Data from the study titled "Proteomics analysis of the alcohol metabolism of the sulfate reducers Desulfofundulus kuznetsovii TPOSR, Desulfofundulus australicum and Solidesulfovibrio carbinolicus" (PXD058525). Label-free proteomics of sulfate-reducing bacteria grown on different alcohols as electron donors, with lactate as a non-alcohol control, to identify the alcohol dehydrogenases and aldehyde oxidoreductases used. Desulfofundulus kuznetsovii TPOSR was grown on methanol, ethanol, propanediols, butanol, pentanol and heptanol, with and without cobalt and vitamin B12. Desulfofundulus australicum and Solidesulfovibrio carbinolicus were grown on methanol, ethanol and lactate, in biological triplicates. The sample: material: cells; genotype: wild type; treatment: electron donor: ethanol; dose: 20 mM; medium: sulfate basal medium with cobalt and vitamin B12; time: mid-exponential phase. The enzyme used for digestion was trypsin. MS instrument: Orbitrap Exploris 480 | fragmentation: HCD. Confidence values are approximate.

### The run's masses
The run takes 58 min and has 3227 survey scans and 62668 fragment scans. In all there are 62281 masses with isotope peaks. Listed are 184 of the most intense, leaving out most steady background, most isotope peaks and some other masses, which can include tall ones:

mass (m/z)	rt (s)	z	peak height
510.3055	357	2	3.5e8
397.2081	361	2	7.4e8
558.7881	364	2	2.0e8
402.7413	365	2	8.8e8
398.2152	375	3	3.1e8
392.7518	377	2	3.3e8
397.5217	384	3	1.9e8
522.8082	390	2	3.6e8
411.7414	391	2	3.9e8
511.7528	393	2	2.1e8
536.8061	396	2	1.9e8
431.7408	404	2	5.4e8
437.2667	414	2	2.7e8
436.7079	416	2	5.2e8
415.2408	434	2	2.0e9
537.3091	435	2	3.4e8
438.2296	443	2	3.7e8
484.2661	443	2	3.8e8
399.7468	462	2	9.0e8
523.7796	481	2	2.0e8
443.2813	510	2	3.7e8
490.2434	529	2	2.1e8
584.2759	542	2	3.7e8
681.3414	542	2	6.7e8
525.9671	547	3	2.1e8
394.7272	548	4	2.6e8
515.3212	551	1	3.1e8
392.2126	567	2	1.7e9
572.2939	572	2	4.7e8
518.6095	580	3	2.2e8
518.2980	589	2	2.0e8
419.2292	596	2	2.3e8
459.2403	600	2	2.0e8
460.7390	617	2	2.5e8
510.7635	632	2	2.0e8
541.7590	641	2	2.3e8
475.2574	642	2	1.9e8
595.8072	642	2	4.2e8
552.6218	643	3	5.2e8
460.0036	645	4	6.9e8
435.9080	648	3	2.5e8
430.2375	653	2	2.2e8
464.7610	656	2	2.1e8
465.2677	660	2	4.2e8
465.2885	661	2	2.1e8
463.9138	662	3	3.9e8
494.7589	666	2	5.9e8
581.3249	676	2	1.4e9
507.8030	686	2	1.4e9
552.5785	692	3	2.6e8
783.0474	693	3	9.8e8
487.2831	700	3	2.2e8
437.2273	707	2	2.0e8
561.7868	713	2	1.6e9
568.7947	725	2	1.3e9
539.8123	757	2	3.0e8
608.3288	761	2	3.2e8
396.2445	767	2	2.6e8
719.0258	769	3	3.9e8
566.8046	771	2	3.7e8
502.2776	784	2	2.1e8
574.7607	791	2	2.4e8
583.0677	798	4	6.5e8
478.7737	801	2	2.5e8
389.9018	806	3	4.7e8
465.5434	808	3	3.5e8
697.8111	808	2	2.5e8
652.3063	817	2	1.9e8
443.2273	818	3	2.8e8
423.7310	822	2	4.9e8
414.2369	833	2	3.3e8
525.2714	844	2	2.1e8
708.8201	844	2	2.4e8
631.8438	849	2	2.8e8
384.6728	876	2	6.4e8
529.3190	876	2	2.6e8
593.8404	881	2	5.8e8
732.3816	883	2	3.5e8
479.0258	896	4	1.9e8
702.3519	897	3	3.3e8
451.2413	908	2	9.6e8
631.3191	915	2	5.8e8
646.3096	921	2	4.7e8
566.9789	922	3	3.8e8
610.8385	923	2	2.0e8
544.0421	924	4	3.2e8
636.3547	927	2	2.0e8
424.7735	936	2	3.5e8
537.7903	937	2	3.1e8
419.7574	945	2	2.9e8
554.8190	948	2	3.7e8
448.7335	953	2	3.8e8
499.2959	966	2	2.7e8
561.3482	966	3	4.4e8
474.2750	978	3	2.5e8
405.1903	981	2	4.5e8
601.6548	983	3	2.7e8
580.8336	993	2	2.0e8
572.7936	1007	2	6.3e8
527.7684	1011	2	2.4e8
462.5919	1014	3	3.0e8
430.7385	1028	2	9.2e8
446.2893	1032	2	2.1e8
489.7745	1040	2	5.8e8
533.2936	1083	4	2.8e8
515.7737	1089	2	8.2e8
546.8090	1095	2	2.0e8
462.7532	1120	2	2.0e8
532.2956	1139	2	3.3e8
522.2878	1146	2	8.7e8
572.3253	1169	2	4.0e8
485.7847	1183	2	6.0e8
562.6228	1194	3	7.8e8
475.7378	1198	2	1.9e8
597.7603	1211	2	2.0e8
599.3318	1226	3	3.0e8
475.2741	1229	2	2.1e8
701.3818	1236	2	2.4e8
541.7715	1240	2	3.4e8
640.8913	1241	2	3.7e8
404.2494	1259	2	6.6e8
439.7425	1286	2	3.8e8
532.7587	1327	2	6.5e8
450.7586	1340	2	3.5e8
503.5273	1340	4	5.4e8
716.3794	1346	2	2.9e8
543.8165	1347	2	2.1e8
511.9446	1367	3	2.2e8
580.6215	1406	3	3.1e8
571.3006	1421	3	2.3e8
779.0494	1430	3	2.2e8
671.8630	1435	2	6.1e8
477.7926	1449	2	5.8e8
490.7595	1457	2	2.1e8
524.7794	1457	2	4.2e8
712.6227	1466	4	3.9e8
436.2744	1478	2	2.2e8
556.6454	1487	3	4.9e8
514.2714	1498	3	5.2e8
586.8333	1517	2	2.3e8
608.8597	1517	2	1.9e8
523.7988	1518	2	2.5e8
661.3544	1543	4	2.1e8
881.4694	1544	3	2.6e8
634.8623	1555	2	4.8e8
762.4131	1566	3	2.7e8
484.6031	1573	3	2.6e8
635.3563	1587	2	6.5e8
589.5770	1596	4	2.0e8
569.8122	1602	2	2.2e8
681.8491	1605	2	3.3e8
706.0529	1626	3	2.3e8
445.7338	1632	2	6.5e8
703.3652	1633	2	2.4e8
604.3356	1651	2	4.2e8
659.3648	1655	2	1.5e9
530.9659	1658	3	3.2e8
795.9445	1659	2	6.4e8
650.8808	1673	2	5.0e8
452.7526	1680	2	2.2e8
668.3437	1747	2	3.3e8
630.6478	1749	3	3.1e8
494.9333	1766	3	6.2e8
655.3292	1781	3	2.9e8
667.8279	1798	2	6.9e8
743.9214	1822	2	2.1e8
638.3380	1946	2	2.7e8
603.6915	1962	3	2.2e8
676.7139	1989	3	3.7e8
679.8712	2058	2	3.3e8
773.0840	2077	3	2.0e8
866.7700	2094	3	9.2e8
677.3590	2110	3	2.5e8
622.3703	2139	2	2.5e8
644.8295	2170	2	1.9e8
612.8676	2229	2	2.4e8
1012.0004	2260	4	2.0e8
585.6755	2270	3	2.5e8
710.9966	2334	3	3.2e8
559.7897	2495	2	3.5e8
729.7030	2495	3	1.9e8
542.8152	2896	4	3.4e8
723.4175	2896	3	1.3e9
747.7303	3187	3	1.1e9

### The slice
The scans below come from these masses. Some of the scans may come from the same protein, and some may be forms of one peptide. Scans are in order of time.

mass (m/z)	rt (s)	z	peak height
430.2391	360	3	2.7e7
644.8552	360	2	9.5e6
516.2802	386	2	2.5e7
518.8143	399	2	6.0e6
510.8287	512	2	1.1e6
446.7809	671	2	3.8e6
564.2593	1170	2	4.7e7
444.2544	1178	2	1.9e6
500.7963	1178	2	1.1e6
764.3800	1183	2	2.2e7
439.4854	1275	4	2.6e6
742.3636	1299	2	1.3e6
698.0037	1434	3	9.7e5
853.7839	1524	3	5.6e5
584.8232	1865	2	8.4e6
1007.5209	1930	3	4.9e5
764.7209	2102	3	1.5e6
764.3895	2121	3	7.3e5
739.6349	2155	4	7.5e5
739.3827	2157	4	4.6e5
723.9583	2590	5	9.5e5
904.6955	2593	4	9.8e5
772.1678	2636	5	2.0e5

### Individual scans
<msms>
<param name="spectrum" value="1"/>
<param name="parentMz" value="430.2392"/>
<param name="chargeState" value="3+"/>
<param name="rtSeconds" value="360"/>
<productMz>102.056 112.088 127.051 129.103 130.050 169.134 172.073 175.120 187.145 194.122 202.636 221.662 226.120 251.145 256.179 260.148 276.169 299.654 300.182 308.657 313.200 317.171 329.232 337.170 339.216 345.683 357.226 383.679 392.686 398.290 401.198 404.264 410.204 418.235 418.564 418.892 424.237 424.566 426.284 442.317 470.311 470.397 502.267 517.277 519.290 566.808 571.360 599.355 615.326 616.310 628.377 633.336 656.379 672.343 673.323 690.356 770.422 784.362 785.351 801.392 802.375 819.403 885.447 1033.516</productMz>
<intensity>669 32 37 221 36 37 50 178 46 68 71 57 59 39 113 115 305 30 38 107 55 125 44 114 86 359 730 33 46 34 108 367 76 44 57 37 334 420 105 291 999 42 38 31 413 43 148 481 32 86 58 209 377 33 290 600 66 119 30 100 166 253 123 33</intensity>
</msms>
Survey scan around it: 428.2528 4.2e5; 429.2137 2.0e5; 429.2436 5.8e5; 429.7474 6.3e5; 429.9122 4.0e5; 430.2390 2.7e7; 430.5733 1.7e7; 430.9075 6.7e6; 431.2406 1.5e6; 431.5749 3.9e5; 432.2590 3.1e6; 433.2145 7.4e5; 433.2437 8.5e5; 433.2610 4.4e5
Best hit: RVTIEGNDKTR (almost certain, 99%)
Protein: Outer membrane protein assembly factor BamA (bamA, A0A4P6HHS7, Solidesulfovibrio carbinolicus)
Ions assigned: y(1) = 175.120, y(2) = 276.169, y(3) = 404.264, y(3)++ = 202.636, y(4) = 519.290, y(4)++ = 260.148, y(5) = 633.336, y(5)++ = 317.171, y(6) = 690.356, y(6)++ = 345.683, y(7) = 819.403, y(7)++ = 410.204, y(9)++ = 517.277, y(10)++ = 566.808, b(2) = 256.179, b(3) = 357.226, b(4) = 470.311, b(5) = 599.355, b(5)++ = 300.182, b(6) = 656.379, b(7) = 770.422, b(8) = 885.447, y(3)-NH3++ = 194.122, y(4)-NH3 = 502.267, y(4)-H2O++ = 251.145, y(5)-H2O = 615.326, y(5)-NH3 = 616.310, y(5)-NH3++ = 308.657, y(6)-H2O = 672.343, y(6)-NH3 = 673.323, y(6)-NH3++ = 337.170, y(7)-H2O = 801.392, y(7)-NH3 = 802.375, y(7)-H2O++ = 401.198, b(3)-H2O = 339.216, a(3) = 329.232, a(4) = 442.317, a(5) = 571.360, a(6) = 628.377, precursor-H2O+++ = 424.237, precursor-NH3+++ = 424.566, internal GN = 172.073, imm. E = 102.056, imm. R-NH3 = 112.088

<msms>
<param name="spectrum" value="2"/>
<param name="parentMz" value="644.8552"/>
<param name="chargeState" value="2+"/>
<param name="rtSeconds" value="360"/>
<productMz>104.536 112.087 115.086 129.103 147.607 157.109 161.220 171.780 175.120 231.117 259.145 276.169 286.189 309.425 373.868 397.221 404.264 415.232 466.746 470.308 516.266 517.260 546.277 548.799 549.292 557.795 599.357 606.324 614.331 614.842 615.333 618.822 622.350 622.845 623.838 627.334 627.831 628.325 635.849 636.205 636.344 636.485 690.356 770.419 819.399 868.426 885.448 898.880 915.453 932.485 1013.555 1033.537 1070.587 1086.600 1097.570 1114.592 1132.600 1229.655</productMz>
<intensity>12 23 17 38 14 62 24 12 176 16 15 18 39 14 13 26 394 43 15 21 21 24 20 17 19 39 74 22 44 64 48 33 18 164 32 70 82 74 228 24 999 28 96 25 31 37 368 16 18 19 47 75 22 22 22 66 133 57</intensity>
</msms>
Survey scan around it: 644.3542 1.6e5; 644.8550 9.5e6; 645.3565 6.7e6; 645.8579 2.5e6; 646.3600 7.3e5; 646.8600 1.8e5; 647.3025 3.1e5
The same neutral mass as scan 1, in a different charge state and at about the same time. Recurring here: scan 1's b(5), b(7), b(8), y(1), y(2), y(3), y(6) and y(7).
Best hit: RVTIEGNDKTR (almost certain, 99%)
Protein: Outer membrane protein assembly factor BamA (bamA, A0A4P6HHS7, Solidesulfovibrio carbinolicus)
Ions assigned: y(1) = 175.120, y(2) = 276.169, y(3) = 404.264, y(6) = 690.356, y(7) = 819.399, y(8) = 932.485, y(8)++ = 466.746, y(9) = 1033.537, y(10) = 1132.600, b(4) = 470.308, b(5) = 599.357, b(7) = 770.419, b(8) = 885.448, b(9) = 1013.555, b(10) = 1114.592, b(10)++ = 557.795, y(1)-H2O = 157.109, y(2)-NH3 = 259.145, y(5)-H2O = 615.333, y(8)-NH3 = 915.453, b(8)-NH3 = 868.426, b(10)-NH3 = 1097.570, b(10)-H2O++ = 548.799, b(10)-NH3++ = 549.292, a(10) = 1086.600, precursor-H2O++ = 635.849, precursor-NH3++ = 636.344, imm. R-NH3 = 112.087

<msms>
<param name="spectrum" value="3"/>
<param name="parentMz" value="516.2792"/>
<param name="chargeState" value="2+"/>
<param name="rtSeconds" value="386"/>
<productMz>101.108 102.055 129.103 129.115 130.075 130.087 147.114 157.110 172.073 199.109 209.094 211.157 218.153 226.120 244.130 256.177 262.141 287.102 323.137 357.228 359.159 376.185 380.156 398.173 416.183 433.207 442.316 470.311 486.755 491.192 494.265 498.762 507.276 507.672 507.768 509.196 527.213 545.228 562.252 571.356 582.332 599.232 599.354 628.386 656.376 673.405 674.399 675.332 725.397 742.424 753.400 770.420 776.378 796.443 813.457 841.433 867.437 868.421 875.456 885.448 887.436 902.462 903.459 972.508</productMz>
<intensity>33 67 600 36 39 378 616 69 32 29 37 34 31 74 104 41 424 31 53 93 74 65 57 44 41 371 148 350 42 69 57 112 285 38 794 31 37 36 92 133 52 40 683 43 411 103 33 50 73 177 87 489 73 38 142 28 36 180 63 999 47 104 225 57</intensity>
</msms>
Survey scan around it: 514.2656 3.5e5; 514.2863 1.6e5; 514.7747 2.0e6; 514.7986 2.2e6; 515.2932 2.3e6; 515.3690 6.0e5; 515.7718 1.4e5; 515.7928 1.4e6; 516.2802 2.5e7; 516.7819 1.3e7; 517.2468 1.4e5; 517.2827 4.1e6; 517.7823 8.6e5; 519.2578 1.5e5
Compared with scan 1, the neutral mass is about 257.15 Da lighter. Recurring here: scan 1's b(2), b(3), b(4), b(5), b(6), b(7) and b(8). Shifted by that mass: scan 1's y(3) to 147.114 (y(1) here), y(4) to 262.141 (y(2) here), y(5) to 376.185 (y(3) here), y(6) to 433.207 (y(4) here), y(7) to 562.252 (y(5) here).
Best hit: RVTIEGNDK (almost certain, 99%)
Protein: Outer membrane protein assembly factor BamA (bamA, A0A4P6HHS7, Solidesulfovibrio carbinolicus)
Ions assigned: y(1) = 147.114, y(2) = 262.141, y(3) = 376.185, y(4) = 433.207, y(5) = 562.252, y(6) = 675.332, y(7) = 776.378, y(8) = 875.456, b(2) = 256.177, b(3) = 357.228, b(4) = 470.311, b(5) = 599.354, b(6) = 656.376, b(7) = 770.420, b(8) = 885.448, y(1)-H2O = 129.103, y(1)-NH3 = 130.087, y(2)-H2O = 244.130, y(3)-NH3 = 359.159, y(4)-NH3 = 416.183, y(5)-NH3 = 545.228, b(5)-NH3 = 582.332, b(7)-NH3 = 753.400, b(8)-H2O = 867.437, b(8)-NH3 = 868.421, a(1) = 129.115, a(4) = 442.316, a(5) = 571.356, a(6) = 628.386, a(7) = 742.424, precursor-H2O++ = 507.276, precursor-NH3++ = 507.768, internal GN = 172.073, internal GND = 287.102, imm. K = 101.108, imm. E = 102.055

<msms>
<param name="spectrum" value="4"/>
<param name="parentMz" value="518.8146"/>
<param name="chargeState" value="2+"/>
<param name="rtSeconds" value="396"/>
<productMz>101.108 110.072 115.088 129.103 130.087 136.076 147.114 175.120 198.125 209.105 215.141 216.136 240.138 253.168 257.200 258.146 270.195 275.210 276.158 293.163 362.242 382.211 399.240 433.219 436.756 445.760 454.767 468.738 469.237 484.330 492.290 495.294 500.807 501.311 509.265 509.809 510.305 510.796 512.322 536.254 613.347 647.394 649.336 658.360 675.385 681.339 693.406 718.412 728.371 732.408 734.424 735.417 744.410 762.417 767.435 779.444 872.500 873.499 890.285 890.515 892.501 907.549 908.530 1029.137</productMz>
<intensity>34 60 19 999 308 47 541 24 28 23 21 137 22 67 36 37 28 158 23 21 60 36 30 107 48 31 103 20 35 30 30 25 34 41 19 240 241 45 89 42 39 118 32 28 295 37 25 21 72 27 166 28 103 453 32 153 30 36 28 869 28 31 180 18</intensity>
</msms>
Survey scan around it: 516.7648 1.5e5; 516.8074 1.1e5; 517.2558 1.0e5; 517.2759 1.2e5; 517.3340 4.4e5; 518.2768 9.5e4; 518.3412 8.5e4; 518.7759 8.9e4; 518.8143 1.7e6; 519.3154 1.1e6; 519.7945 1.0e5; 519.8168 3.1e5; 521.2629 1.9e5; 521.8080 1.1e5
Best hit: IRELYSKK (almost certain, 99%)
Protein: Outer membrane protein assembly factor BamA (bamA, A0A4P6HHS7, Solidesulfovibrio carbinolicus)
Ions assigned: y(1) = 147.114, y(2) = 275.210, y(3) = 362.242, y(6) = 767.435, b(2) = 270.195, b(3) = 399.240, b(4) = 512.322, b(5) = 675.385, b(6) = 762.417, b(7) = 890.515, b(7)++ = 445.760, y(1)-H2O = 129.103, y(1)-NH3 = 130.087, y(2)-H2O = 257.200, b(2)-NH3 = 253.168, b(3)-NH3 = 382.211, b(4)-NH3 = 495.294, b(5)-NH3 = 658.360, b(6)-H2O = 744.410, b(7)-H2O = 872.500, b(7)-H2O++ = 436.756, a(4) = 484.330, a(5) = 647.394, a(6) = 734.424, precursor-H2O++ = 509.809, precursor-NH3++ = 510.305, internal SK-H2O = 198.125, internal SK = 216.136, imm. K = 101.108, imm. Y = 136.076

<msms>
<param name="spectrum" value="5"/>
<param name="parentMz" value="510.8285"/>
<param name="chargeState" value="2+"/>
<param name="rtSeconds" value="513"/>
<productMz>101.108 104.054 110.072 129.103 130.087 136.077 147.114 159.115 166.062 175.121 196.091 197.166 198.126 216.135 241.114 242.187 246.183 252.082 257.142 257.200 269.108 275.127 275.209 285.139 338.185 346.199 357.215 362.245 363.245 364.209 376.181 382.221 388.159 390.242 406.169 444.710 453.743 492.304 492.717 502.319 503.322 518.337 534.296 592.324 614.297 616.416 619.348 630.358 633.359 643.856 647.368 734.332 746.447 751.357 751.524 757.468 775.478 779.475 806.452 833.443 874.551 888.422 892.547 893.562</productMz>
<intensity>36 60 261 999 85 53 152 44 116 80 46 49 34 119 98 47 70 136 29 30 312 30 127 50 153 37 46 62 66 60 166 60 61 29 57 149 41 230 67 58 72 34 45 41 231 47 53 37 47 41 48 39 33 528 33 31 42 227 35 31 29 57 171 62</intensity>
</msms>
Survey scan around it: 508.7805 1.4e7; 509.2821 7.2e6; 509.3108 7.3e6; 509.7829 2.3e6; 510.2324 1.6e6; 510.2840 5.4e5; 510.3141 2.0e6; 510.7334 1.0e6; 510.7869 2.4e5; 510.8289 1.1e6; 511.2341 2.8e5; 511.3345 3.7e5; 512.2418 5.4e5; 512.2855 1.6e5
Best hit: KLYIKEVK (more likely than not, 80%); alternatively something unlisted (less likely, 20%)
Protein: Outer membrane protein assembly factor BamA (bamA, A0A4P6HHS7, Solidesulfovibrio carbinolicus), if the peptide is right
Ions assigned: y(1) = 147.114, y(2) = 246.183, y(4) = 503.322, y(5) = 616.416, y(6) = 779.475, y(6)++ = 390.242, y(7) = 892.547, b(2) = 242.187, b(4) = 518.337, b(6) = 775.478, b(7) = 874.551, y(1)-H2O = 129.103, y(1)-NH3 = 130.087, y(3)-H2O = 357.215, b(6)-H2O = 757.468, a(1) = 101.108, precursor-NH3++ = 502.319, imm. Y = 136.077
Further peaks fit a co-eluting peptide: MHHFEYR, 2+, precursor 510.23. Ions: y(1) = 175.121, b(2) = 269.108, y(2) = 338.185, b(3) = 406.169, y(4) = 614.297, y(5) = 751.357, y(6) = 888.422

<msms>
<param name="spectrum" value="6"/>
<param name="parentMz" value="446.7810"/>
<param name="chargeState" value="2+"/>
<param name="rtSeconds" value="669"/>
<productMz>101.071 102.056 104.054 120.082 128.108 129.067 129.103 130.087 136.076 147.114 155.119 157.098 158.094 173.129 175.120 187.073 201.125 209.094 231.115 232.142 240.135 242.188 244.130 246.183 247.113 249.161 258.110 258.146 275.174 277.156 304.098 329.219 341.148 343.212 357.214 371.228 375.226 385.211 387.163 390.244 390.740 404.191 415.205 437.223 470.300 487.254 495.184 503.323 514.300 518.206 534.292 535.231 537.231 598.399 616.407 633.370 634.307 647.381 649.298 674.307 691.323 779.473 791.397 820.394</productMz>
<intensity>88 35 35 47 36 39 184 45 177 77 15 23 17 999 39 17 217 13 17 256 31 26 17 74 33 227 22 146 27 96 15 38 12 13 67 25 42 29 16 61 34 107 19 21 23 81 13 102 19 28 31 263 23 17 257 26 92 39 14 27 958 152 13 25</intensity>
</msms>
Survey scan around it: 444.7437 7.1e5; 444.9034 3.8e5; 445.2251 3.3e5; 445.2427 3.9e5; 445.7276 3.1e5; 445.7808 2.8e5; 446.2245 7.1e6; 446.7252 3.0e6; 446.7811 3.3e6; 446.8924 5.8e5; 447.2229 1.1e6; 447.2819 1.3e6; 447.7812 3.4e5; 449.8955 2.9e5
Best hit: LYIKEVK (almost certain, 98%)
Protein: Outer membrane protein assembly factor BamA (bamA, A0A4P6HHS7, Solidesulfovibrio carbinolicus)
Ions assigned: y(1) = 147.114, y(2) = 246.183, y(3) = 375.226, y(4) = 503.323, y(5) = 616.407, y(6) = 779.473, b(2) = 277.156, b(3) = 390.244, b(5) = 647.381, y(1)-H2O = 129.103, y(1)-NH3 = 130.087, y(3)-H2O = 357.214, y(5)-H2O = 598.399, a(2) = 249.161, internal IKE = 371.228, internal IKEV = 470.300, internal YIKE = 534.292, imm. E = 102.056, imm. Y = 136.076
Further peaks fit a co-eluting peptide: AGEFPDGAK, 2+, precursor 446.22. Ions: b(2) = 129.067, b(3) = 258.110, y(3) = 275.174, y(5) = 487.254, y(8) = 820.394

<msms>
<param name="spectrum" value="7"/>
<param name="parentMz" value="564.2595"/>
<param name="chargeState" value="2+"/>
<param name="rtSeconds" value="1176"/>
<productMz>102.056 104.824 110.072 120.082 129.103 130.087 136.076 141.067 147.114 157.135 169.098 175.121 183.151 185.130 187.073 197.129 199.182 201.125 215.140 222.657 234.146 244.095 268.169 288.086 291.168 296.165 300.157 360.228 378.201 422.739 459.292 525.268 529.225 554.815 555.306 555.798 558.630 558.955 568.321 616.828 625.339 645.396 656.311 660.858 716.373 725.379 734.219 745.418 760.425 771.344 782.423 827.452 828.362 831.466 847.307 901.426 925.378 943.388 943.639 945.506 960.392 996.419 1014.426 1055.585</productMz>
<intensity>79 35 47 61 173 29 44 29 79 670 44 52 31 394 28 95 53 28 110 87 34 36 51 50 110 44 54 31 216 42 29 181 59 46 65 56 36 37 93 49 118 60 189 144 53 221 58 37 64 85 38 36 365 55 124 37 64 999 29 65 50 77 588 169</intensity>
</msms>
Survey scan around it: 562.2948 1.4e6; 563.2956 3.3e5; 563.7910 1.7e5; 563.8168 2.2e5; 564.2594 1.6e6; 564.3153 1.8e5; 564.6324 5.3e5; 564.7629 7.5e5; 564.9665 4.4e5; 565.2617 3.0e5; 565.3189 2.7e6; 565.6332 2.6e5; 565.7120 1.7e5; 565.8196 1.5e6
Best hit: LADGDMFSGSK (almost certain, 99%)
Protein: Outer membrane protein assembly factor BamA (bamA, A0A4P6HHS7, Solidesulfovibrio carbinolicus)
Ions assigned: y(1) = 147.114, y(2) = 234.146, y(3) = 291.168, y(4) = 378.201, y(5) = 525.268, y(6) = 656.311, y(7) = 771.344, y(8) = 828.362, y(9) = 943.388, y(10) = 1014.426, b(2) = 185.130, b(3) = 300.157, y(1)-H2O = 129.103, y(1)-NH3 = 130.087, y(9)-H2O = 925.378, y(10)-H2O = 996.419, a(2) = 157.135, internal AD = 187.073, internal ADG = 244.095, internal DGD = 288.086, imm. F = 120.082

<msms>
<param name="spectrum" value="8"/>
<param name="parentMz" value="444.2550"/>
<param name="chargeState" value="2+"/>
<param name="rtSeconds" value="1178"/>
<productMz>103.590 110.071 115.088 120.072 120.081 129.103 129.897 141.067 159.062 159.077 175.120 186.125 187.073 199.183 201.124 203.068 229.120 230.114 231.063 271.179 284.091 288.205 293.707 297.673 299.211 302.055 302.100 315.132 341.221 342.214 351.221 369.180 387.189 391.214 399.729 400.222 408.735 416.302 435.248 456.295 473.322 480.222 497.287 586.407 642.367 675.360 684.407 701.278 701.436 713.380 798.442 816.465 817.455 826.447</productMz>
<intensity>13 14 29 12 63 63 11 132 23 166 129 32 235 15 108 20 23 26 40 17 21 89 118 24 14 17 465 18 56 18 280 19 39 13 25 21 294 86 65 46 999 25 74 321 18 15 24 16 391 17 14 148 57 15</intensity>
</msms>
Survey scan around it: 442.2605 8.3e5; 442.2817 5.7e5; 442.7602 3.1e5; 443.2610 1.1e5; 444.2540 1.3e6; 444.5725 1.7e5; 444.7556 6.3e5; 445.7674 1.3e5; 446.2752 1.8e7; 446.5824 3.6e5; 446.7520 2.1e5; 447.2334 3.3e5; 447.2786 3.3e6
Best hit: ADDLGKIR (almost certain, 99%)
Protein: Outer membrane protein assembly factor BamA (bamA, A0A4P6HHS7, Solidesulfovibrio carbinolicus)
Ions assigned: y(1) = 175.120, y(2) = 288.205, y(3) = 416.302, y(4) = 473.322, y(5) = 586.407, y(5)++ = 293.707, y(6) = 701.436, y(6)++ = 351.221, y(7) = 816.465, y(7)++ = 408.735, b(2) = 187.073, b(3) = 302.100, b(7) = 713.380, y(2)-NH3 = 271.179, y(4)-NH3 = 456.295, y(6)-NH3 = 684.407, y(6)-H2O++ = 342.214, y(7)-H2O++ = 399.729, y(7)-NH3++ = 400.222, b(3)-H2O = 284.091, a(2) = 159.077, precursor-H2O++ = 435.248, internal GK = 186.125, internal DL-CO = 201.124, internal DD-CO = 203.068, internal DL = 229.120, internal DD = 231.063, internal LGK = 299.211

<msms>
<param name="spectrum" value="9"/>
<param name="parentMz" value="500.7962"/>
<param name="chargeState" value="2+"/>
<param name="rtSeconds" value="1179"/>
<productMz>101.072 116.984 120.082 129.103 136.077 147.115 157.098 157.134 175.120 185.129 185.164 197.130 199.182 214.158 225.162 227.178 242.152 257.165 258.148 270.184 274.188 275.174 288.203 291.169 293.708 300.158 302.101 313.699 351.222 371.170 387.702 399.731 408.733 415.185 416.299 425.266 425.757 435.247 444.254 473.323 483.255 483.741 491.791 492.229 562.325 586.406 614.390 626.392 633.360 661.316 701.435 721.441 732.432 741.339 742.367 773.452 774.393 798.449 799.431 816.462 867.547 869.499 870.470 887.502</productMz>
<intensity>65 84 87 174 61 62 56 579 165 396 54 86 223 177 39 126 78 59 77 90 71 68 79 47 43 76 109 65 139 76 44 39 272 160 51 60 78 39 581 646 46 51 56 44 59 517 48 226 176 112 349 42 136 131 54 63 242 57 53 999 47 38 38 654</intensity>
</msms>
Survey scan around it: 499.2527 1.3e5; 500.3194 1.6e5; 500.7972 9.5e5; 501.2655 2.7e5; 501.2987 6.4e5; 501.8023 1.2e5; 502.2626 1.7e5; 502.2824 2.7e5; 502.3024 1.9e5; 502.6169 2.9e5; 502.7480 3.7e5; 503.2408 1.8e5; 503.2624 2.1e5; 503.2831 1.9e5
Against scan 8, this peptide measures about 113.08 Da heavier. The two peak together, so the shorter may have broken off the longer in the ion source. Shared peaks include that scan's y(3), y(4), y(5), y(5)++, y(6), y(6)++, y(7) and y(7)++. Moved by the same mass: scan 8's b(2) to 300.158 (b(3) here), b(3) to 415.185 (b(4) here).
Best hit: LADDLGKIR (almost certain, 99%)
Protein: Outer membrane protein assembly factor BamA (bamA, A0A4P6HHS7, Solidesulfovibrio carbinolicus)
Ions assigned: y(1) = 175.120, y(2) = 288.203, y(3) = 416.299, y(4) = 473.323, y(5) = 586.406, y(5)++ = 293.708, y(6) = 701.435, y(6)++ = 351.222, y(7) = 816.462, y(7)++ = 408.733, y(8) = 887.502, y(8)++ = 444.254, b(2) = 185.129, b(3) = 300.158, b(4) = 415.185, y(7)-H2O = 798.449, y(7)-NH3 = 799.431, y(7)-H2O++ = 399.731, y(8)-NH3 = 870.470, y(8)-H2O++ = 435.247, a(2) = 157.134, precursor-H2O++ = 491.791, internal ADD = 302.101

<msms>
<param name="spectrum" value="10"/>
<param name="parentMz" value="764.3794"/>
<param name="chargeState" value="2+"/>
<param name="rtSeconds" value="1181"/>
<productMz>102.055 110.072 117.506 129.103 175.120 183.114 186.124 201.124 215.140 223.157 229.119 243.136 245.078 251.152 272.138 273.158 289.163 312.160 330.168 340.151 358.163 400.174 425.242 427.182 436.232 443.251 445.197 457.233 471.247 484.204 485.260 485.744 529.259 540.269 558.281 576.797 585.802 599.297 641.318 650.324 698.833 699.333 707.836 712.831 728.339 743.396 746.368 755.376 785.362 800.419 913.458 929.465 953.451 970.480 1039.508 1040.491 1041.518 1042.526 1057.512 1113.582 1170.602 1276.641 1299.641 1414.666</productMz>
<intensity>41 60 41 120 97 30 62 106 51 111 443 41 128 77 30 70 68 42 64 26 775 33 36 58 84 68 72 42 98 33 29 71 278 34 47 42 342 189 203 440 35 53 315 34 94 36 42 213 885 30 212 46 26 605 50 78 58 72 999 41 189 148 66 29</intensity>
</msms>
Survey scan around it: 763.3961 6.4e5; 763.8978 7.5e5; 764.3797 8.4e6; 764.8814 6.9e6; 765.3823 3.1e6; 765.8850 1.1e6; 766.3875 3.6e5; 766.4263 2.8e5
Best hit: LDELSGKGEYFNR (almost certain, 99%)
Protein: Outer membrane protein assembly factor BamA (bamA, A0A4P6HHS7, Solidesulfovibrio carbinolicus)
Ions assigned: y(1) = 175.120, y(2) = 289.163, y(3) = 436.232, y(4) = 599.297, y(5) = 728.339, y(6) = 785.362, y(7) = 913.458, y(7)++ = 457.233, y(8) = 970.480, y(8)++ = 485.744, y(9) = 1057.512, y(9)++ = 529.259, y(10) = 1170.602, y(10)++ = 585.802, y(11) = 1299.641, y(11)++ = 650.324, y(12) = 1414.666, y(12)++ = 707.836, b(2) = 229.119, b(3) = 358.163, b(4) = 471.247, b(5) = 558.281, b(7) = 743.396, b(8) = 800.419, b(9) = 929.465, y(2)-NH3 = 272.138, y(8)-NH3 = 953.451, y(9)-H2O = 1039.508, y(9)-NH3 = 1040.491, y(10)-H2O++ = 576.797, y(11)-H2O++ = 641.318, y(12)-H2O++ = 698.833, b(3)-H2O = 340.151, b(5)-H2O = 540.269, a(2) = 201.124, a(3) = 330.168, a(4) = 443.251, precursor-H2O++ = 755.376, internal GK = 186.124, internal EL-CO = 215.140, internal EL = 243.136, internal DE = 245.078, internal SGK = 273.158, internal DELS = 445.197, imm. E = 102.055, y(12)-H2O++ M+1 = 699.333

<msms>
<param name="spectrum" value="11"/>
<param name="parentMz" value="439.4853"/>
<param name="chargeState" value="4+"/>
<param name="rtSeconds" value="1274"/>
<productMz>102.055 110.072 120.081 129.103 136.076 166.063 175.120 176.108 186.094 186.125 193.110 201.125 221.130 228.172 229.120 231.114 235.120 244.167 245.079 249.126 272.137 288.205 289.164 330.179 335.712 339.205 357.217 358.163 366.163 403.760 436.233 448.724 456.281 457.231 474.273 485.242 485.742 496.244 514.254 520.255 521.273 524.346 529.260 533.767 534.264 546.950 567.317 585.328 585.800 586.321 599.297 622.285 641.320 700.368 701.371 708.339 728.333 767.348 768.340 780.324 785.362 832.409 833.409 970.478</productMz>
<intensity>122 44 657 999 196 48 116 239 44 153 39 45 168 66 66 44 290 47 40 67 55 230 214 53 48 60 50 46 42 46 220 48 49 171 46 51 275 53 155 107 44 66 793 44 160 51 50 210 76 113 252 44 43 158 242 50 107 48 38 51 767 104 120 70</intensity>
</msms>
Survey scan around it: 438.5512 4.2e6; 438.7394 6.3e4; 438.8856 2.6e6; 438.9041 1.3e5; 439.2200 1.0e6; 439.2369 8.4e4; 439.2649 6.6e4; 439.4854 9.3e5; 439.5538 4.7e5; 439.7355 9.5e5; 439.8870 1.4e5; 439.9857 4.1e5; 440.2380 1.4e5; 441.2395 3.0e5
Compared with scan 10, the neutral mass is about 227.17 Da heavier. Shared peaks include scan 10's y(4), y(5), y(6), y(7)++, y(8), y(8)++, y(9)++ and y(10)++. Moved by the same mass: that scan's b(2) to 456.281 (b(4) here), b(3) to 585.328 (b(5) here).
Best hit: VKLDELSGKGEYFNR (almost certain, 99%)
Protein: Outer membrane protein assembly factor BamA (bamA, A0A4P6HHS7, Solidesulfovibrio carbinolicus)
Ions assigned: y(1) = 175.120, y(2) = 289.164, y(3) = 436.233, y(4) = 599.297, y(5) = 728.333, y(6) = 785.362, y(7)++ = 457.231, y(8) = 970.478, y(8)++ = 485.742, y(9)++ = 529.260, y(10)++ = 585.800, b(2) = 228.172, b(4) = 456.281, b(5) = 585.328, y(2)-NH3 = 272.137, y(6)-H2O = 767.348, y(6)-NH3 = 768.340, y(7)-NH3++ = 448.724, y(9)-H2O++ = 520.255, y(11)-H2O++ = 641.320, b(5)-H2O = 567.317, internal GK = 186.125, internal LS = 201.125, internal LD = 229.120, internal DE = 245.079, internal SGKG = 330.179, internal KLD = 357.217, internal LDE = 358.163, imm. E = 102.055, imm. F = 120.081, imm. Y = 136.076

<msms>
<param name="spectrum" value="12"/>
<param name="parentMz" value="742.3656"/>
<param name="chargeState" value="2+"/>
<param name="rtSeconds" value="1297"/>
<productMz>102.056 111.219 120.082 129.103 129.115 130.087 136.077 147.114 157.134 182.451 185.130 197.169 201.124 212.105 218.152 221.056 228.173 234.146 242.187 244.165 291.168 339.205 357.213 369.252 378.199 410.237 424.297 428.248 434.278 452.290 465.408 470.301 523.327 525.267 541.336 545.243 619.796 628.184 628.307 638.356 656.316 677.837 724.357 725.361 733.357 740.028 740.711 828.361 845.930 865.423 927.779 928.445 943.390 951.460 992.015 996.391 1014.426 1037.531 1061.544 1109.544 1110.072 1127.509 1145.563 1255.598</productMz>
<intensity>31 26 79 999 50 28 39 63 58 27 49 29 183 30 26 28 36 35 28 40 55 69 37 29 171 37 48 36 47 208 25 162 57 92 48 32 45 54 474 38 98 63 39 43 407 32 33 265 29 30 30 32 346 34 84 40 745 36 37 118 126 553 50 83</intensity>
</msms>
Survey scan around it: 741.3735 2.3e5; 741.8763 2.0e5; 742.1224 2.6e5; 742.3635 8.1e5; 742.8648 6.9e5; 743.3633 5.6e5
Compared with scan 7, the neutral mass is about 356.21 Da heavier. Recurring here: scan 7's y(2), y(3), y(4), y(5), y(6), y(8), y(9) and y(10). Shifted by that mass: scan 7's b(2) to 541.336 (b(5) here).
Best hit: EVKLADGDMFSGSK (almost certain, 99%)
Protein: Outer membrane protein assembly factor BamA (bamA, A0A4P6HHS7, Solidesulfovibrio carbinolicus)
Ions assigned: y(1) = 147.114, y(2) = 234.146, y(3) = 291.168, y(4) = 378.199, y(5) = 525.267, y(6) = 656.316, y(8) = 828.361, y(9) = 943.390, y(10) = 1014.426, y(11) = 1127.509, y(12) = 1255.598, y(12)++ = 628.307, y(13)++ = 677.837, b(3) = 357.213, b(4) = 470.301, b(5) = 541.336, y(1)-H2O = 129.103, y(1)-NH3 = 130.087, y(12)-NH3++ = 619.796, b(3)-H2O = 339.205, b(4)-H2O = 452.290, b(5)-H2O = 523.327, b(6)-H2O = 638.356, b(10)-NH3++ = 545.243, a(1) = 102.056, a(2) = 201.124, precursor-H2O++ = 733.357, internal LA-CO = 157.134, internal LA = 185.130, internal VK = 228.173, internal KL = 242.187, imm. F = 120.082

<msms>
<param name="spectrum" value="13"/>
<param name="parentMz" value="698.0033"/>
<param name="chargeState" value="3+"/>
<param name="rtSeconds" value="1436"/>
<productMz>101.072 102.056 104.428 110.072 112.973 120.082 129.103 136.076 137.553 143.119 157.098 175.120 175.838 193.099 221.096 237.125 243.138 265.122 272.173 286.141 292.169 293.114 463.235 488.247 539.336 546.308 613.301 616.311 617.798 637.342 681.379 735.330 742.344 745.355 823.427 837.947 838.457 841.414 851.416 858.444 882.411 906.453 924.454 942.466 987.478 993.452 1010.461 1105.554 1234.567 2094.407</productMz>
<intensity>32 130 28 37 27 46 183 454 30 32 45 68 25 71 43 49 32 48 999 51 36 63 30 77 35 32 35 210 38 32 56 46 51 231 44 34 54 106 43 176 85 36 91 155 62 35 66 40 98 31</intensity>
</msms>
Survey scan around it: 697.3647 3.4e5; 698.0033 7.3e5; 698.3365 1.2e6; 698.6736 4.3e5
Best hit: GYYKTEVTYELEQTDPR (almost certain, 99%)
Protein: Outer membrane protein assembly factor BamA (bamA, A0A4P6HHS7, Solidesulfovibrio carbinolicus)
Ions assigned: y(1) = 175.120, y(2) = 272.173, y(4) = 488.247, y(5) = 616.311, y(6) = 745.355, y(7) = 858.444, y(8) = 987.478, b(2) = 221.096, b(5) = 613.301, b(6) = 742.344, b(7) = 841.414, b(8) = 942.466, b(10) = 1234.567, b(10)++ = 617.798, b(8)-H2O = 924.454, a(2) = 193.099, internal TY-CO = 237.125, internal EL = 243.138, internal TY = 265.122, internal YK = 292.169, internal YE = 293.114, imm. Q = 101.072, imm. E = 102.056, imm. Y = 136.076

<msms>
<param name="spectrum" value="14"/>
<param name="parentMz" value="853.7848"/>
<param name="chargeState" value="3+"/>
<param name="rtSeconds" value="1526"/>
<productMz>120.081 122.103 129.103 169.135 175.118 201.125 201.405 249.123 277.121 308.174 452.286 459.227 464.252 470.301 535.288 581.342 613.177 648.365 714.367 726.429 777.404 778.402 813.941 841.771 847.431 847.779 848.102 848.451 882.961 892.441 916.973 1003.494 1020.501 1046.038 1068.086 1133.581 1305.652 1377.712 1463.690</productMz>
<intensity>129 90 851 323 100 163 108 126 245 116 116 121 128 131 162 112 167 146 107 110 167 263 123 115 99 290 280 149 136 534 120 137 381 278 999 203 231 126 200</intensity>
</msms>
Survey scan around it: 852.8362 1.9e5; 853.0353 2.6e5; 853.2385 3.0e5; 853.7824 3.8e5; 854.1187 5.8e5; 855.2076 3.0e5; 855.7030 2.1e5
Best hit: EVKIEGAKQISAGDLQDELATSTR (almost certain, 99%)
Protein: Outer membrane protein assembly factor BamA (bamA, A0A4P6HHS7, Solidesulfovibrio carbinolicus)
Ions assigned: y(1) = 175.118, y(4) = 464.252, y(5) = 535.288, y(6) = 648.365, y(7) = 777.404, y(8) = 892.441, y(9) = 1020.501, y(10) = 1133.581, y(12) = 1305.652, y(14) = 1463.690, y(17)++ = 916.973, b(4) = 470.301, b(4)-H2O = 452.286, b(17)-H2O++ = 882.961, a(2) = 201.125, precursor-H2O+++ = 847.779, precursor-NH3+++ = 848.102

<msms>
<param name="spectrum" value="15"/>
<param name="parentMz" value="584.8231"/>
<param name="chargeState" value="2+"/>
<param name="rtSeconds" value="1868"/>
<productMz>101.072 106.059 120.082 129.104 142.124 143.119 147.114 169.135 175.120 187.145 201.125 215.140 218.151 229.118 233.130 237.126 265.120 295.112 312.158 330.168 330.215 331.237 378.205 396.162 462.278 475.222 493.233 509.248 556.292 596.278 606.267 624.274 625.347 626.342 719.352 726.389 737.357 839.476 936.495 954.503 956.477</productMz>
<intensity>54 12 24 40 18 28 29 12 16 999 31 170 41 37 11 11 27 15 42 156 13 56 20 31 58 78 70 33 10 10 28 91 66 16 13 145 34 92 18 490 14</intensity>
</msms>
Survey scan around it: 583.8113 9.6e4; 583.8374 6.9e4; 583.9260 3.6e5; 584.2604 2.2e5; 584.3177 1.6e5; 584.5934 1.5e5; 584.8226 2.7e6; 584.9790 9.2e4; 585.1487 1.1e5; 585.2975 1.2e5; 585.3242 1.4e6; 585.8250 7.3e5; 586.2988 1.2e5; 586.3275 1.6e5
Best hit: TIDITYMIAK (almost certain, 99%)
Protein: Outer membrane protein assembly factor BamA (bamA, A0A4P6HHS7, Solidesulfovibrio carbinolicus)
Ions assigned: y(1) = 147.114, y(2) = 218.151, y(3) = 331.237, y(4) = 462.278, y(5) = 625.347, y(6) = 726.389, y(7) = 839.476, y(8) = 954.503, b(2) = 215.140, b(3) = 330.168, y(1)-H2O = 129.104, y(2)-NH3 = 201.125, y(8)-H2O = 936.495, b(3)-H2O = 312.158, a(2) = 187.145, internal ID = 229.118, internal TY-CO = 237.126, internal TY = 265.120, internal YM = 295.112, internal ITY = 378.205, internal TYM = 396.162, internal DITY = 493.233, internal ITYM = 509.248

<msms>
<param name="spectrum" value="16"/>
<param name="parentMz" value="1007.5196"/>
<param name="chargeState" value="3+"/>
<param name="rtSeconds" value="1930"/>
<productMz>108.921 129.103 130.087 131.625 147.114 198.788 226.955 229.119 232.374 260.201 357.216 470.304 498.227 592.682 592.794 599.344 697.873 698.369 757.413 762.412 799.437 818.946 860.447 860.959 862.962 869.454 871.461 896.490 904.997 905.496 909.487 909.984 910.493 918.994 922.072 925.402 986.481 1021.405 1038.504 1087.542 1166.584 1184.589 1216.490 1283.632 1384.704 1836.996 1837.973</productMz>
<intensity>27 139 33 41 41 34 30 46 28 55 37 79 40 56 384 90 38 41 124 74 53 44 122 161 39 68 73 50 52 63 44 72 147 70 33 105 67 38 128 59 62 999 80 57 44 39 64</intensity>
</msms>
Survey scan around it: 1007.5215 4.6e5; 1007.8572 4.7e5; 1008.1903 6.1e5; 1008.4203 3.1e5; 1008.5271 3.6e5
Best hit: LDKLEYFEKIDIETVPTDNPGEVDIK (almost certain, 99%)
Protein: Outer membrane protein assembly factor BamA (bamA, A0A4P6HHS7, Solidesulfovibrio carbinolicus)
Ions assigned: y(1) = 147.114, y(2) = 260.201, y(7) = 757.413, y(8) = 871.461, y(9) = 986.481, y(10) = 1087.542, y(11) = 1184.589, y(11)++ = 592.794, y(12) = 1283.632, y(13) = 1384.704, b(2) = 229.119, b(3) = 357.216, b(4) = 470.304, b(5) = 599.344, b(6) = 762.412, b(7) = 909.487, b(8) = 1038.504, b(11)++ = 697.873, b(13)++ = 818.946, b(14)++ = 869.454, b(15) = 1836.996, b(15)++ = 918.994, y(1)-H2O = 129.103, y(1)-NH3 = 130.087, y(11)-H2O = 1166.584, b(14)-H2O++ = 860.447, b(14)-NH3++ = 860.959, b(15)-H2O++ = 909.984, b(15)-NH3++ = 910.493, internal PGEVD = 498.227, b(11)++ M+1 = 698.369

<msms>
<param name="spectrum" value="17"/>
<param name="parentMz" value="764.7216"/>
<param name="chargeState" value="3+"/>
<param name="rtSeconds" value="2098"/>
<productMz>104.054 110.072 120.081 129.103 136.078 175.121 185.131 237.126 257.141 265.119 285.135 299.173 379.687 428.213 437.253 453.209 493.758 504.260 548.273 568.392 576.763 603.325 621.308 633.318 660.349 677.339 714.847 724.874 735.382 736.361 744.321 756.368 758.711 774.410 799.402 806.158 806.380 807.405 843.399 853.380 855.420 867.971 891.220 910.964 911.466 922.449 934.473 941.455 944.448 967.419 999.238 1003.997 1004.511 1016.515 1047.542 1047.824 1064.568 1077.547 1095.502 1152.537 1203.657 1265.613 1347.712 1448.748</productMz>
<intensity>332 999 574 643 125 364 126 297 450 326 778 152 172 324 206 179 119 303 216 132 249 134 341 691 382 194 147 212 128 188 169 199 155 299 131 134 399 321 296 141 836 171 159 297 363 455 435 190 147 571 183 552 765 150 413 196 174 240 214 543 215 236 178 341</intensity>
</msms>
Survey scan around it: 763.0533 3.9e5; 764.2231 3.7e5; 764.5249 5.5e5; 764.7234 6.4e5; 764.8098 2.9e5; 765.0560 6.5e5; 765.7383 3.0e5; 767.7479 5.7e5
Best hit: HFWSWVTGSGVLKEEMLER at M+1 (almost certain, 99%)
Protein: Outer membrane protein assembly factor BamA (bamA, A0A4P6HHS7, Solidesulfovibrio carbinolicus)
Ions assigned: y(1) = 175.121, y(5) = 677.339, y(6) = 806.380, y(7) = 934.473, y(8) = 1047.542, y(10) = 1203.657, y(12) = 1347.712, y(13) = 1448.748, y(13)++ = 724.874, y(14)++ = 774.410, y(16)++ = 910.964, y(17)++ = 1003.997, y(18)++ = 1077.547, b(2) = 285.135, b(5) = 744.321, b(6) = 843.399, b(7) = 944.448, b(3)-H2O = 453.209, b(14)-NH3++ = 799.402, a(2) = 257.141, precursor-NH3+++ = 758.711, imm. M = 104.054, imm. H = 110.072, imm. F = 120.081, y(16)++ M+1 = 911.466

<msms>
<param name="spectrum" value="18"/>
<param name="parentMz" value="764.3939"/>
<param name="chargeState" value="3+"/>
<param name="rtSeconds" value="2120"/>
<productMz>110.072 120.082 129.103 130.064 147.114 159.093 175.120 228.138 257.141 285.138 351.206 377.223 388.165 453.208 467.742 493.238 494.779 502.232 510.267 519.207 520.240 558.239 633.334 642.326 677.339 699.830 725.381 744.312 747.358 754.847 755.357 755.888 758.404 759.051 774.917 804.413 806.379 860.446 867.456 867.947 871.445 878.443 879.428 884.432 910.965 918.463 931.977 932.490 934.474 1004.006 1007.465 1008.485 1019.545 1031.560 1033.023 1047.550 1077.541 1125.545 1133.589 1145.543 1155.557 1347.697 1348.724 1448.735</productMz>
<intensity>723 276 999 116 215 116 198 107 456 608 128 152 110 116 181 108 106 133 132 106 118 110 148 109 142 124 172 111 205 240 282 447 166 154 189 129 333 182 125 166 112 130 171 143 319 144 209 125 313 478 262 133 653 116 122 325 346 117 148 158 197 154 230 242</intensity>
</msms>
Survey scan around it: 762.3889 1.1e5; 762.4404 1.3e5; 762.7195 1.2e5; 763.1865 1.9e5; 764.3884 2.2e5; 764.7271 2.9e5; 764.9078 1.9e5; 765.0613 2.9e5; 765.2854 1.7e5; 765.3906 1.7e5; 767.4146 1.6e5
Best hit: HFWSWVTGSGVLKEEMLER (highly likely, 90%)
Protein: Outer membrane protein assembly factor BamA (bamA, A0A4P6HHS7, Solidesulfovibrio carbinolicus)
Ions assigned: y(1) = 175.120, y(5) = 677.339, y(6) = 806.379, y(7) = 934.474, y(7)++ = 467.742, y(8) = 1047.550, y(12) = 1347.697, y(13) = 1448.735, y(15)++ = 867.456, y(16)++ = 910.965, y(17)++ = 1004.006, y(18)++ = 1077.541, b(2) = 285.138, b(4) = 558.239, b(5) = 744.312, b(3)-H2O = 453.208, a(2) = 257.141, imm. H = 110.072, imm. F = 120.082, imm. W = 159.093

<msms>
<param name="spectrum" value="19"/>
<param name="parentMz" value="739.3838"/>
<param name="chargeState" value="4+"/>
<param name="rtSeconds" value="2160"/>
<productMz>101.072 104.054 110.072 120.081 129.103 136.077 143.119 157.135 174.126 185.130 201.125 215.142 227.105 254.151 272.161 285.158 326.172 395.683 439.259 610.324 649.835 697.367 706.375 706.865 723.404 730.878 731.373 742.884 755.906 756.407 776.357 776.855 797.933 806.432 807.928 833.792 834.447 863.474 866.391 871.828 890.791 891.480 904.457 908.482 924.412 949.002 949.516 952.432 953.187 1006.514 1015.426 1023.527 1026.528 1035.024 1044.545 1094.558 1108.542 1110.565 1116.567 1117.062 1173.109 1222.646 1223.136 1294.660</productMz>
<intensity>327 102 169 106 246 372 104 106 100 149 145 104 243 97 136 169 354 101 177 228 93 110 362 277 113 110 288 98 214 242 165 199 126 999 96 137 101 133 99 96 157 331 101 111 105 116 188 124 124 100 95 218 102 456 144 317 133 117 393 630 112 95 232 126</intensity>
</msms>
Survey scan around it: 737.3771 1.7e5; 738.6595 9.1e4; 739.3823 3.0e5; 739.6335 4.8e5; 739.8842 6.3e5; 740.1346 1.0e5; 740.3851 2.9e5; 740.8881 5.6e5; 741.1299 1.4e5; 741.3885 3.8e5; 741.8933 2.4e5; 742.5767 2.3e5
Best hit: VGQPEVIYGDDGITVIFRVEEGDRYK (almost certain, 99%)
Protein: Outer membrane protein assembly factor BamA (bamA, A0A4P6HHS7, Solidesulfovibrio carbinolicus)
Ions assigned: y(10)++ = 649.835, y(11)++ = 706.375, y(12)++ = 755.906, y(13)++ = 806.432, y(15)++ = 891.480, y(16)++ = 949.002, y(17)++ = 1006.514, y(18)++ = 1035.024, y(19)++ = 1116.567, y(20)++ = 1173.109, y(21)++ = 1222.646, y(23)+++ = 890.791, b(3) = 285.158, b(6) = 610.324, b(7) = 723.404, b(20)++ = 1094.558, y(11)-H2O++ = 697.367, y(13)-NH3++ = 797.933, y(18)-NH3++ = 1026.528, a(2) = 129.103, internal TV = 201.125, internal IT = 215.142, internal PE = 227.105, internal GIT-H2O = 254.151, internal GIT = 272.161, internal PEV = 326.172, internal PEVI = 439.259, imm. Q = 101.072, imm. F = 120.081, imm. Y = 136.077, y(12)++ M+1 = 756.407, y(19)++ M+1 = 1117.062

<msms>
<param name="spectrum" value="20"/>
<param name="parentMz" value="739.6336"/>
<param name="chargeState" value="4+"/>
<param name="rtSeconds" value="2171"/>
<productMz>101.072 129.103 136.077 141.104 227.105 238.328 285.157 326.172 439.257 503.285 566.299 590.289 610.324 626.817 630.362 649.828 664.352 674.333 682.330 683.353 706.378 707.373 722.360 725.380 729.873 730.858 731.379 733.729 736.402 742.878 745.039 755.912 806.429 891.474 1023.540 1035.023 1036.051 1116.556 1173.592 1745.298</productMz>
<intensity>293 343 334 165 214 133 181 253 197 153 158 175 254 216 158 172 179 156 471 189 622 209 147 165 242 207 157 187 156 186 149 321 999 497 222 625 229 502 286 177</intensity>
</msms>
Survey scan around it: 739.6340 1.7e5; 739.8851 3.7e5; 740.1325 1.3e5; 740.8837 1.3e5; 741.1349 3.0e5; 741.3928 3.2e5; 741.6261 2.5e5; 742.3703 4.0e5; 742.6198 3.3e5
Best hit: VGQPEVIYGDDGITVIFRVEEGDRYK at M+1 (highly likely, 90%)
Protein: Outer membrane protein assembly factor BamA (bamA, A0A4P6HHS7, Solidesulfovibrio carbinolicus)
Ions assigned: y(10)++ = 649.828, y(11)++ = 706.378, y(12)++ = 755.912, y(13)++ = 806.429, y(15)++ = 891.474, y(18)++ = 1035.023, y(19)++ = 1116.556, b(3) = 285.157, b(6) = 610.324, a(2) = 129.103, internal PE = 227.105, internal PEV = 326.172, internal PEVI = 439.257, imm. Q = 101.072, imm. Y = 136.077

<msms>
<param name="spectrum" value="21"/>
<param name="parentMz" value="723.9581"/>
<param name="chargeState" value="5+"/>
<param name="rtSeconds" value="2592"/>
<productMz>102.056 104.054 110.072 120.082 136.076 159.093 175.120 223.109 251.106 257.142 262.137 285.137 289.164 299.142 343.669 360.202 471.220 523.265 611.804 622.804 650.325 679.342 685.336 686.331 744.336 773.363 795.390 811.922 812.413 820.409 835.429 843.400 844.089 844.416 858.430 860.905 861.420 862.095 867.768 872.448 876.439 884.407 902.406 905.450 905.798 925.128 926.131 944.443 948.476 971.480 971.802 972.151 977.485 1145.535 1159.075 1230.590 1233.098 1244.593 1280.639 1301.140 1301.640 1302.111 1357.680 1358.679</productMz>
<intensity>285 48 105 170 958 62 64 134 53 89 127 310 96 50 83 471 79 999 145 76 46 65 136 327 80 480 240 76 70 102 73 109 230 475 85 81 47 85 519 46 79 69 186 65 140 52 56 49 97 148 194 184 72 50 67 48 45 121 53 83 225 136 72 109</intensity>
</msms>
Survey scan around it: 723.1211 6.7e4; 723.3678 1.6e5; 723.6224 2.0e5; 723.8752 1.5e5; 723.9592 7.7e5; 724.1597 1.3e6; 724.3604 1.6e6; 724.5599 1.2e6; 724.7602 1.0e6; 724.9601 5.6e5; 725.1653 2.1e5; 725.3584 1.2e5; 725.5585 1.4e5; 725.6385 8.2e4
Best hit: HFWSWVTGSGVLKEEMLERDAAALESYYANR (almost certain, 99%)
Protein: Outer membrane protein assembly factor BamA (bamA, A0A4P6HHS7, Solidesulfovibrio carbinolicus)
Ions assigned: y(1) = 175.120, y(2) = 289.164, y(3) = 360.202, y(4) = 523.265, y(4)++ = 262.137, y(5) = 686.331, y(5)++ = 343.669, y(6) = 773.363, y(7) = 902.406, y(23)+++ = 872.448, y(25)+++ = 925.128, b(2) = 285.137, b(3) = 471.220, b(5) = 744.336, b(6) = 843.400, b(7) = 944.443, b(10) = 1145.535, b(11) = 1244.593, b(11)++ = 622.804, b(12) = 1357.680, b(12)++ = 679.342, b(21)+++ = 820.409, b(22)+++ = 844.089, b(23)++ = 1301.140, b(23)+++ = 867.768, b(24)+++ = 905.450, b(25)+++ = 948.476, b(26)+++ = 977.485, y(7)-H2O = 884.407, a(2) = 257.142, internal SY-CO = 223.109, internal SY = 251.106, imm. E = 102.056, imm. M = 104.054, imm. H = 110.072, imm. F = 120.082, imm. Y = 136.076, imm. W = 159.093, b(22)+++ M+1 = 844.416, b(23)++ M+1 = 1301.640, b(12) M+1 = 1358.679

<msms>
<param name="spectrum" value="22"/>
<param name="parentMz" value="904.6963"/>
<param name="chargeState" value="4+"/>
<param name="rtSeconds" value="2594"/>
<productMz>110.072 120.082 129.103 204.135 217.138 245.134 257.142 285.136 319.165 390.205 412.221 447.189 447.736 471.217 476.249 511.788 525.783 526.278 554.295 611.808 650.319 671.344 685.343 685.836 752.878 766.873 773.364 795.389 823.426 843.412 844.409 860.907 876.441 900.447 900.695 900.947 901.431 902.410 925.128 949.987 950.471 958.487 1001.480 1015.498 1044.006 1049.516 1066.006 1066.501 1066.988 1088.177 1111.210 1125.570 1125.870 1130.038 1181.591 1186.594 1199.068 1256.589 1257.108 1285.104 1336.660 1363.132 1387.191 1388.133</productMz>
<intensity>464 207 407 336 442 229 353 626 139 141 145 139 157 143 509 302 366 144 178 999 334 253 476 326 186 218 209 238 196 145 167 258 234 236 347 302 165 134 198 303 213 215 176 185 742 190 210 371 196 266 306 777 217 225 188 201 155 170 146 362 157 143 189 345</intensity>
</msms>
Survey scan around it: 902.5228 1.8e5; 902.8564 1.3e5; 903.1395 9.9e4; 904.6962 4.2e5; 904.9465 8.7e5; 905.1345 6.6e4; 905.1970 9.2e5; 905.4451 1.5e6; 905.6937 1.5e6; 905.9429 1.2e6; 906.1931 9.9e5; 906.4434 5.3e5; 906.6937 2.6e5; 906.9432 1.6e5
The same neutral mass as scan 21, at another charge and at about the same time. The peaks in common include scan 21's b(2), b(3), y(6), y(7) and y(25)+++.
Best hit: HFWSWVTGSGVLKEEMLERDAAALESYYANR (highly likely, 90%)
Protein: Outer membrane protein assembly factor BamA (bamA, A0A4P6HHS7, Solidesulfovibrio carbinolicus)
Ions assigned: y(6) = 773.364, y(7) = 902.410, y(8) = 1015.498, y(18)++ = 1066.006, y(19)++ = 1130.038, y(20)++ = 1186.594, y(22)+++ = 843.412, y(24)++ = 1336.660, y(25)++ = 1387.191, y(25)+++ = 925.128, y(29)+++ = 1111.210, b(2) = 285.136, b(3) = 471.217, b(8) = 1001.480, b(22)-H2O++ = 1256.589, b(22)-NH3++ = 1257.108, a(2) = 257.142, precursor-NH3++++ = 900.447, imm. H = 110.072, imm. F = 120.082, precursor-NH3++++ M+1 = 900.695, precursor-NH3++++ M+2 = 900.947, y(18)++ M+1 = 1066.501
Further peaks fit a co-eluting peptide: MIIGRDHAGVGDFYGMFEAQEIFDRIPYADGK, 4+, precursor 905.44. Ions: y(2) = 204.135, b(2) = 245.134, y(3) = 319.165, y(4) = 390.205, y(6) = 650.319, b(7) = 823.426

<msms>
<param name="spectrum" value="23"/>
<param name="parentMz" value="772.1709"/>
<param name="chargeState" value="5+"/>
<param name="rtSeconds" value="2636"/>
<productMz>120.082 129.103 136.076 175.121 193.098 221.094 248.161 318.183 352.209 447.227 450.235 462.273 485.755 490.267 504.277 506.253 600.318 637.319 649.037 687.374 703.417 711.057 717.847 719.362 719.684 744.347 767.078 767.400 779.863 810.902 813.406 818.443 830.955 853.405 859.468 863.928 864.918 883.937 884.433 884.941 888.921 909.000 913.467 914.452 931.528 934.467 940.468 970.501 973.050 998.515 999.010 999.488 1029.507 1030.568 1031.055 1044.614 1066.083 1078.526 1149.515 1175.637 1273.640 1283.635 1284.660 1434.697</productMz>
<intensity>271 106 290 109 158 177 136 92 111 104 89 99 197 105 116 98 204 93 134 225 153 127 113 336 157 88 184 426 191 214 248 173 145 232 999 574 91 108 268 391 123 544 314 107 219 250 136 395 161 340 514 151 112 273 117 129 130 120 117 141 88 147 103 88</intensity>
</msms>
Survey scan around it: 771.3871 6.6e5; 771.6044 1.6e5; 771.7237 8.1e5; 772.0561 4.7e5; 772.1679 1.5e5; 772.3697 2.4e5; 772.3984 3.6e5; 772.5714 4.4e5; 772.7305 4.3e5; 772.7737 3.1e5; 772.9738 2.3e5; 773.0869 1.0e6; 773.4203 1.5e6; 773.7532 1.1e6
Best hit: SVVRDDLNALAELYADDGYAFAEADVDMQKHADTK (highly likely, 90%)
Protein: Outer membrane protein assembly factor BamA (bamA, A0A4P6HHS7, Solidesulfovibrio carbinolicus)
Ions assigned: y(2) = 248.161, y(13)++ = 744.347, y(14)++ = 779.863, y(15)++ = 853.405, y(16)++ = 888.921, y(21)++ = 1149.515, b(8)++ = 450.235, b(9) = 970.501, b(9)++ = 485.755, y(1)-H2O = 129.103, y(8)-H2O = 940.468, b(7)-H2O = 767.400, b(16)-NH3++ = 864.918, imm. F = 120.082, imm. Y = 136.076
Further peaks fit a co-eluting peptide: WADKVGGDISIMLLDKASLER, 3+, precursor 773.08. Ions: y(1) = 175.121, y(4) = 504.277, b(5) = 600.318, y(6) = 703.417, y(7) = 818.443, y(8) = 931.528, b(10) = 1029.507, y(9) = 1044.614

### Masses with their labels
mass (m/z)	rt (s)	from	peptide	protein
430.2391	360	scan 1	RVTIEGNDKTR	bamA
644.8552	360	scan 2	RVTIEGNDKTR	bamA
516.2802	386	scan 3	RVTIEGNDK	bamA
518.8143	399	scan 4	IRELYSKK	bamA
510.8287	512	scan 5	KLYIKEVK (uncertain)	bamA, if the peptide is right
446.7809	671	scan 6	LYIKEVK	bamA
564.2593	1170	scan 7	LADGDMFSGSK	bamA
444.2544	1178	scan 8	ADDLGKIR	bamA
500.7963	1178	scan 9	LADDLGKIR	bamA
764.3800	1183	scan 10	LDELSGKGEYFNR	bamA
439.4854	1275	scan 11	VKLDELSGKGEYFNR	bamA
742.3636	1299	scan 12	EVKLADGDMFSGSK	bamA
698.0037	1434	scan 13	GYYKTEVTYELEQTDPR	bamA
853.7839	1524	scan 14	EVKIEGAKQISAGDLQDELATSTR	bamA
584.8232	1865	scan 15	TIDITYMIAK	bamA
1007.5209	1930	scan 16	LDKLEYFEKIDIETVPTDNPGEVDIK	bamA
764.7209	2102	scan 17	HFWSWVTGSGVLKEEMLER at M+1	bamA
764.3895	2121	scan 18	HFWSWVTGSGVLKEEMLER	bamA
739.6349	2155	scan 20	VGQPEVIYGDDGITVIFRVEEGDRYK at M+1	bamA
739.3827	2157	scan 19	VGQPEVIYGDDGITVIFRVEEGDRYK	bamA
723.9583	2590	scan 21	HFWSWVTGSGVLKEEMLERDAAALESYYANR	bamA
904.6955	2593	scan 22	HFWSWVTGSGVLKEEMLERDAAALESYYANR	bamA
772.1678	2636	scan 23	SVVRDDLNALAELYADDGYAFAEADVDMQKHADTK	bamA

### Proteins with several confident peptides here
- Scans 1, 2, 3, 4, 6, 7, 8, 9, 10, 11, 12, 13, 14, 15, 16, 17, 18, 19, 20, 21, 22 and 23: 18 peptides of Outer membrane protein assembly factor BamA (bamA, A0A4P6HHS7, Solidesulfovibrio carbinolicus). These scans cover residues 265-296, 310-368, 375-400, 421-480, 488-498, 505-518 and 526-551 of its 886 residues. Scan 5 may belong here too.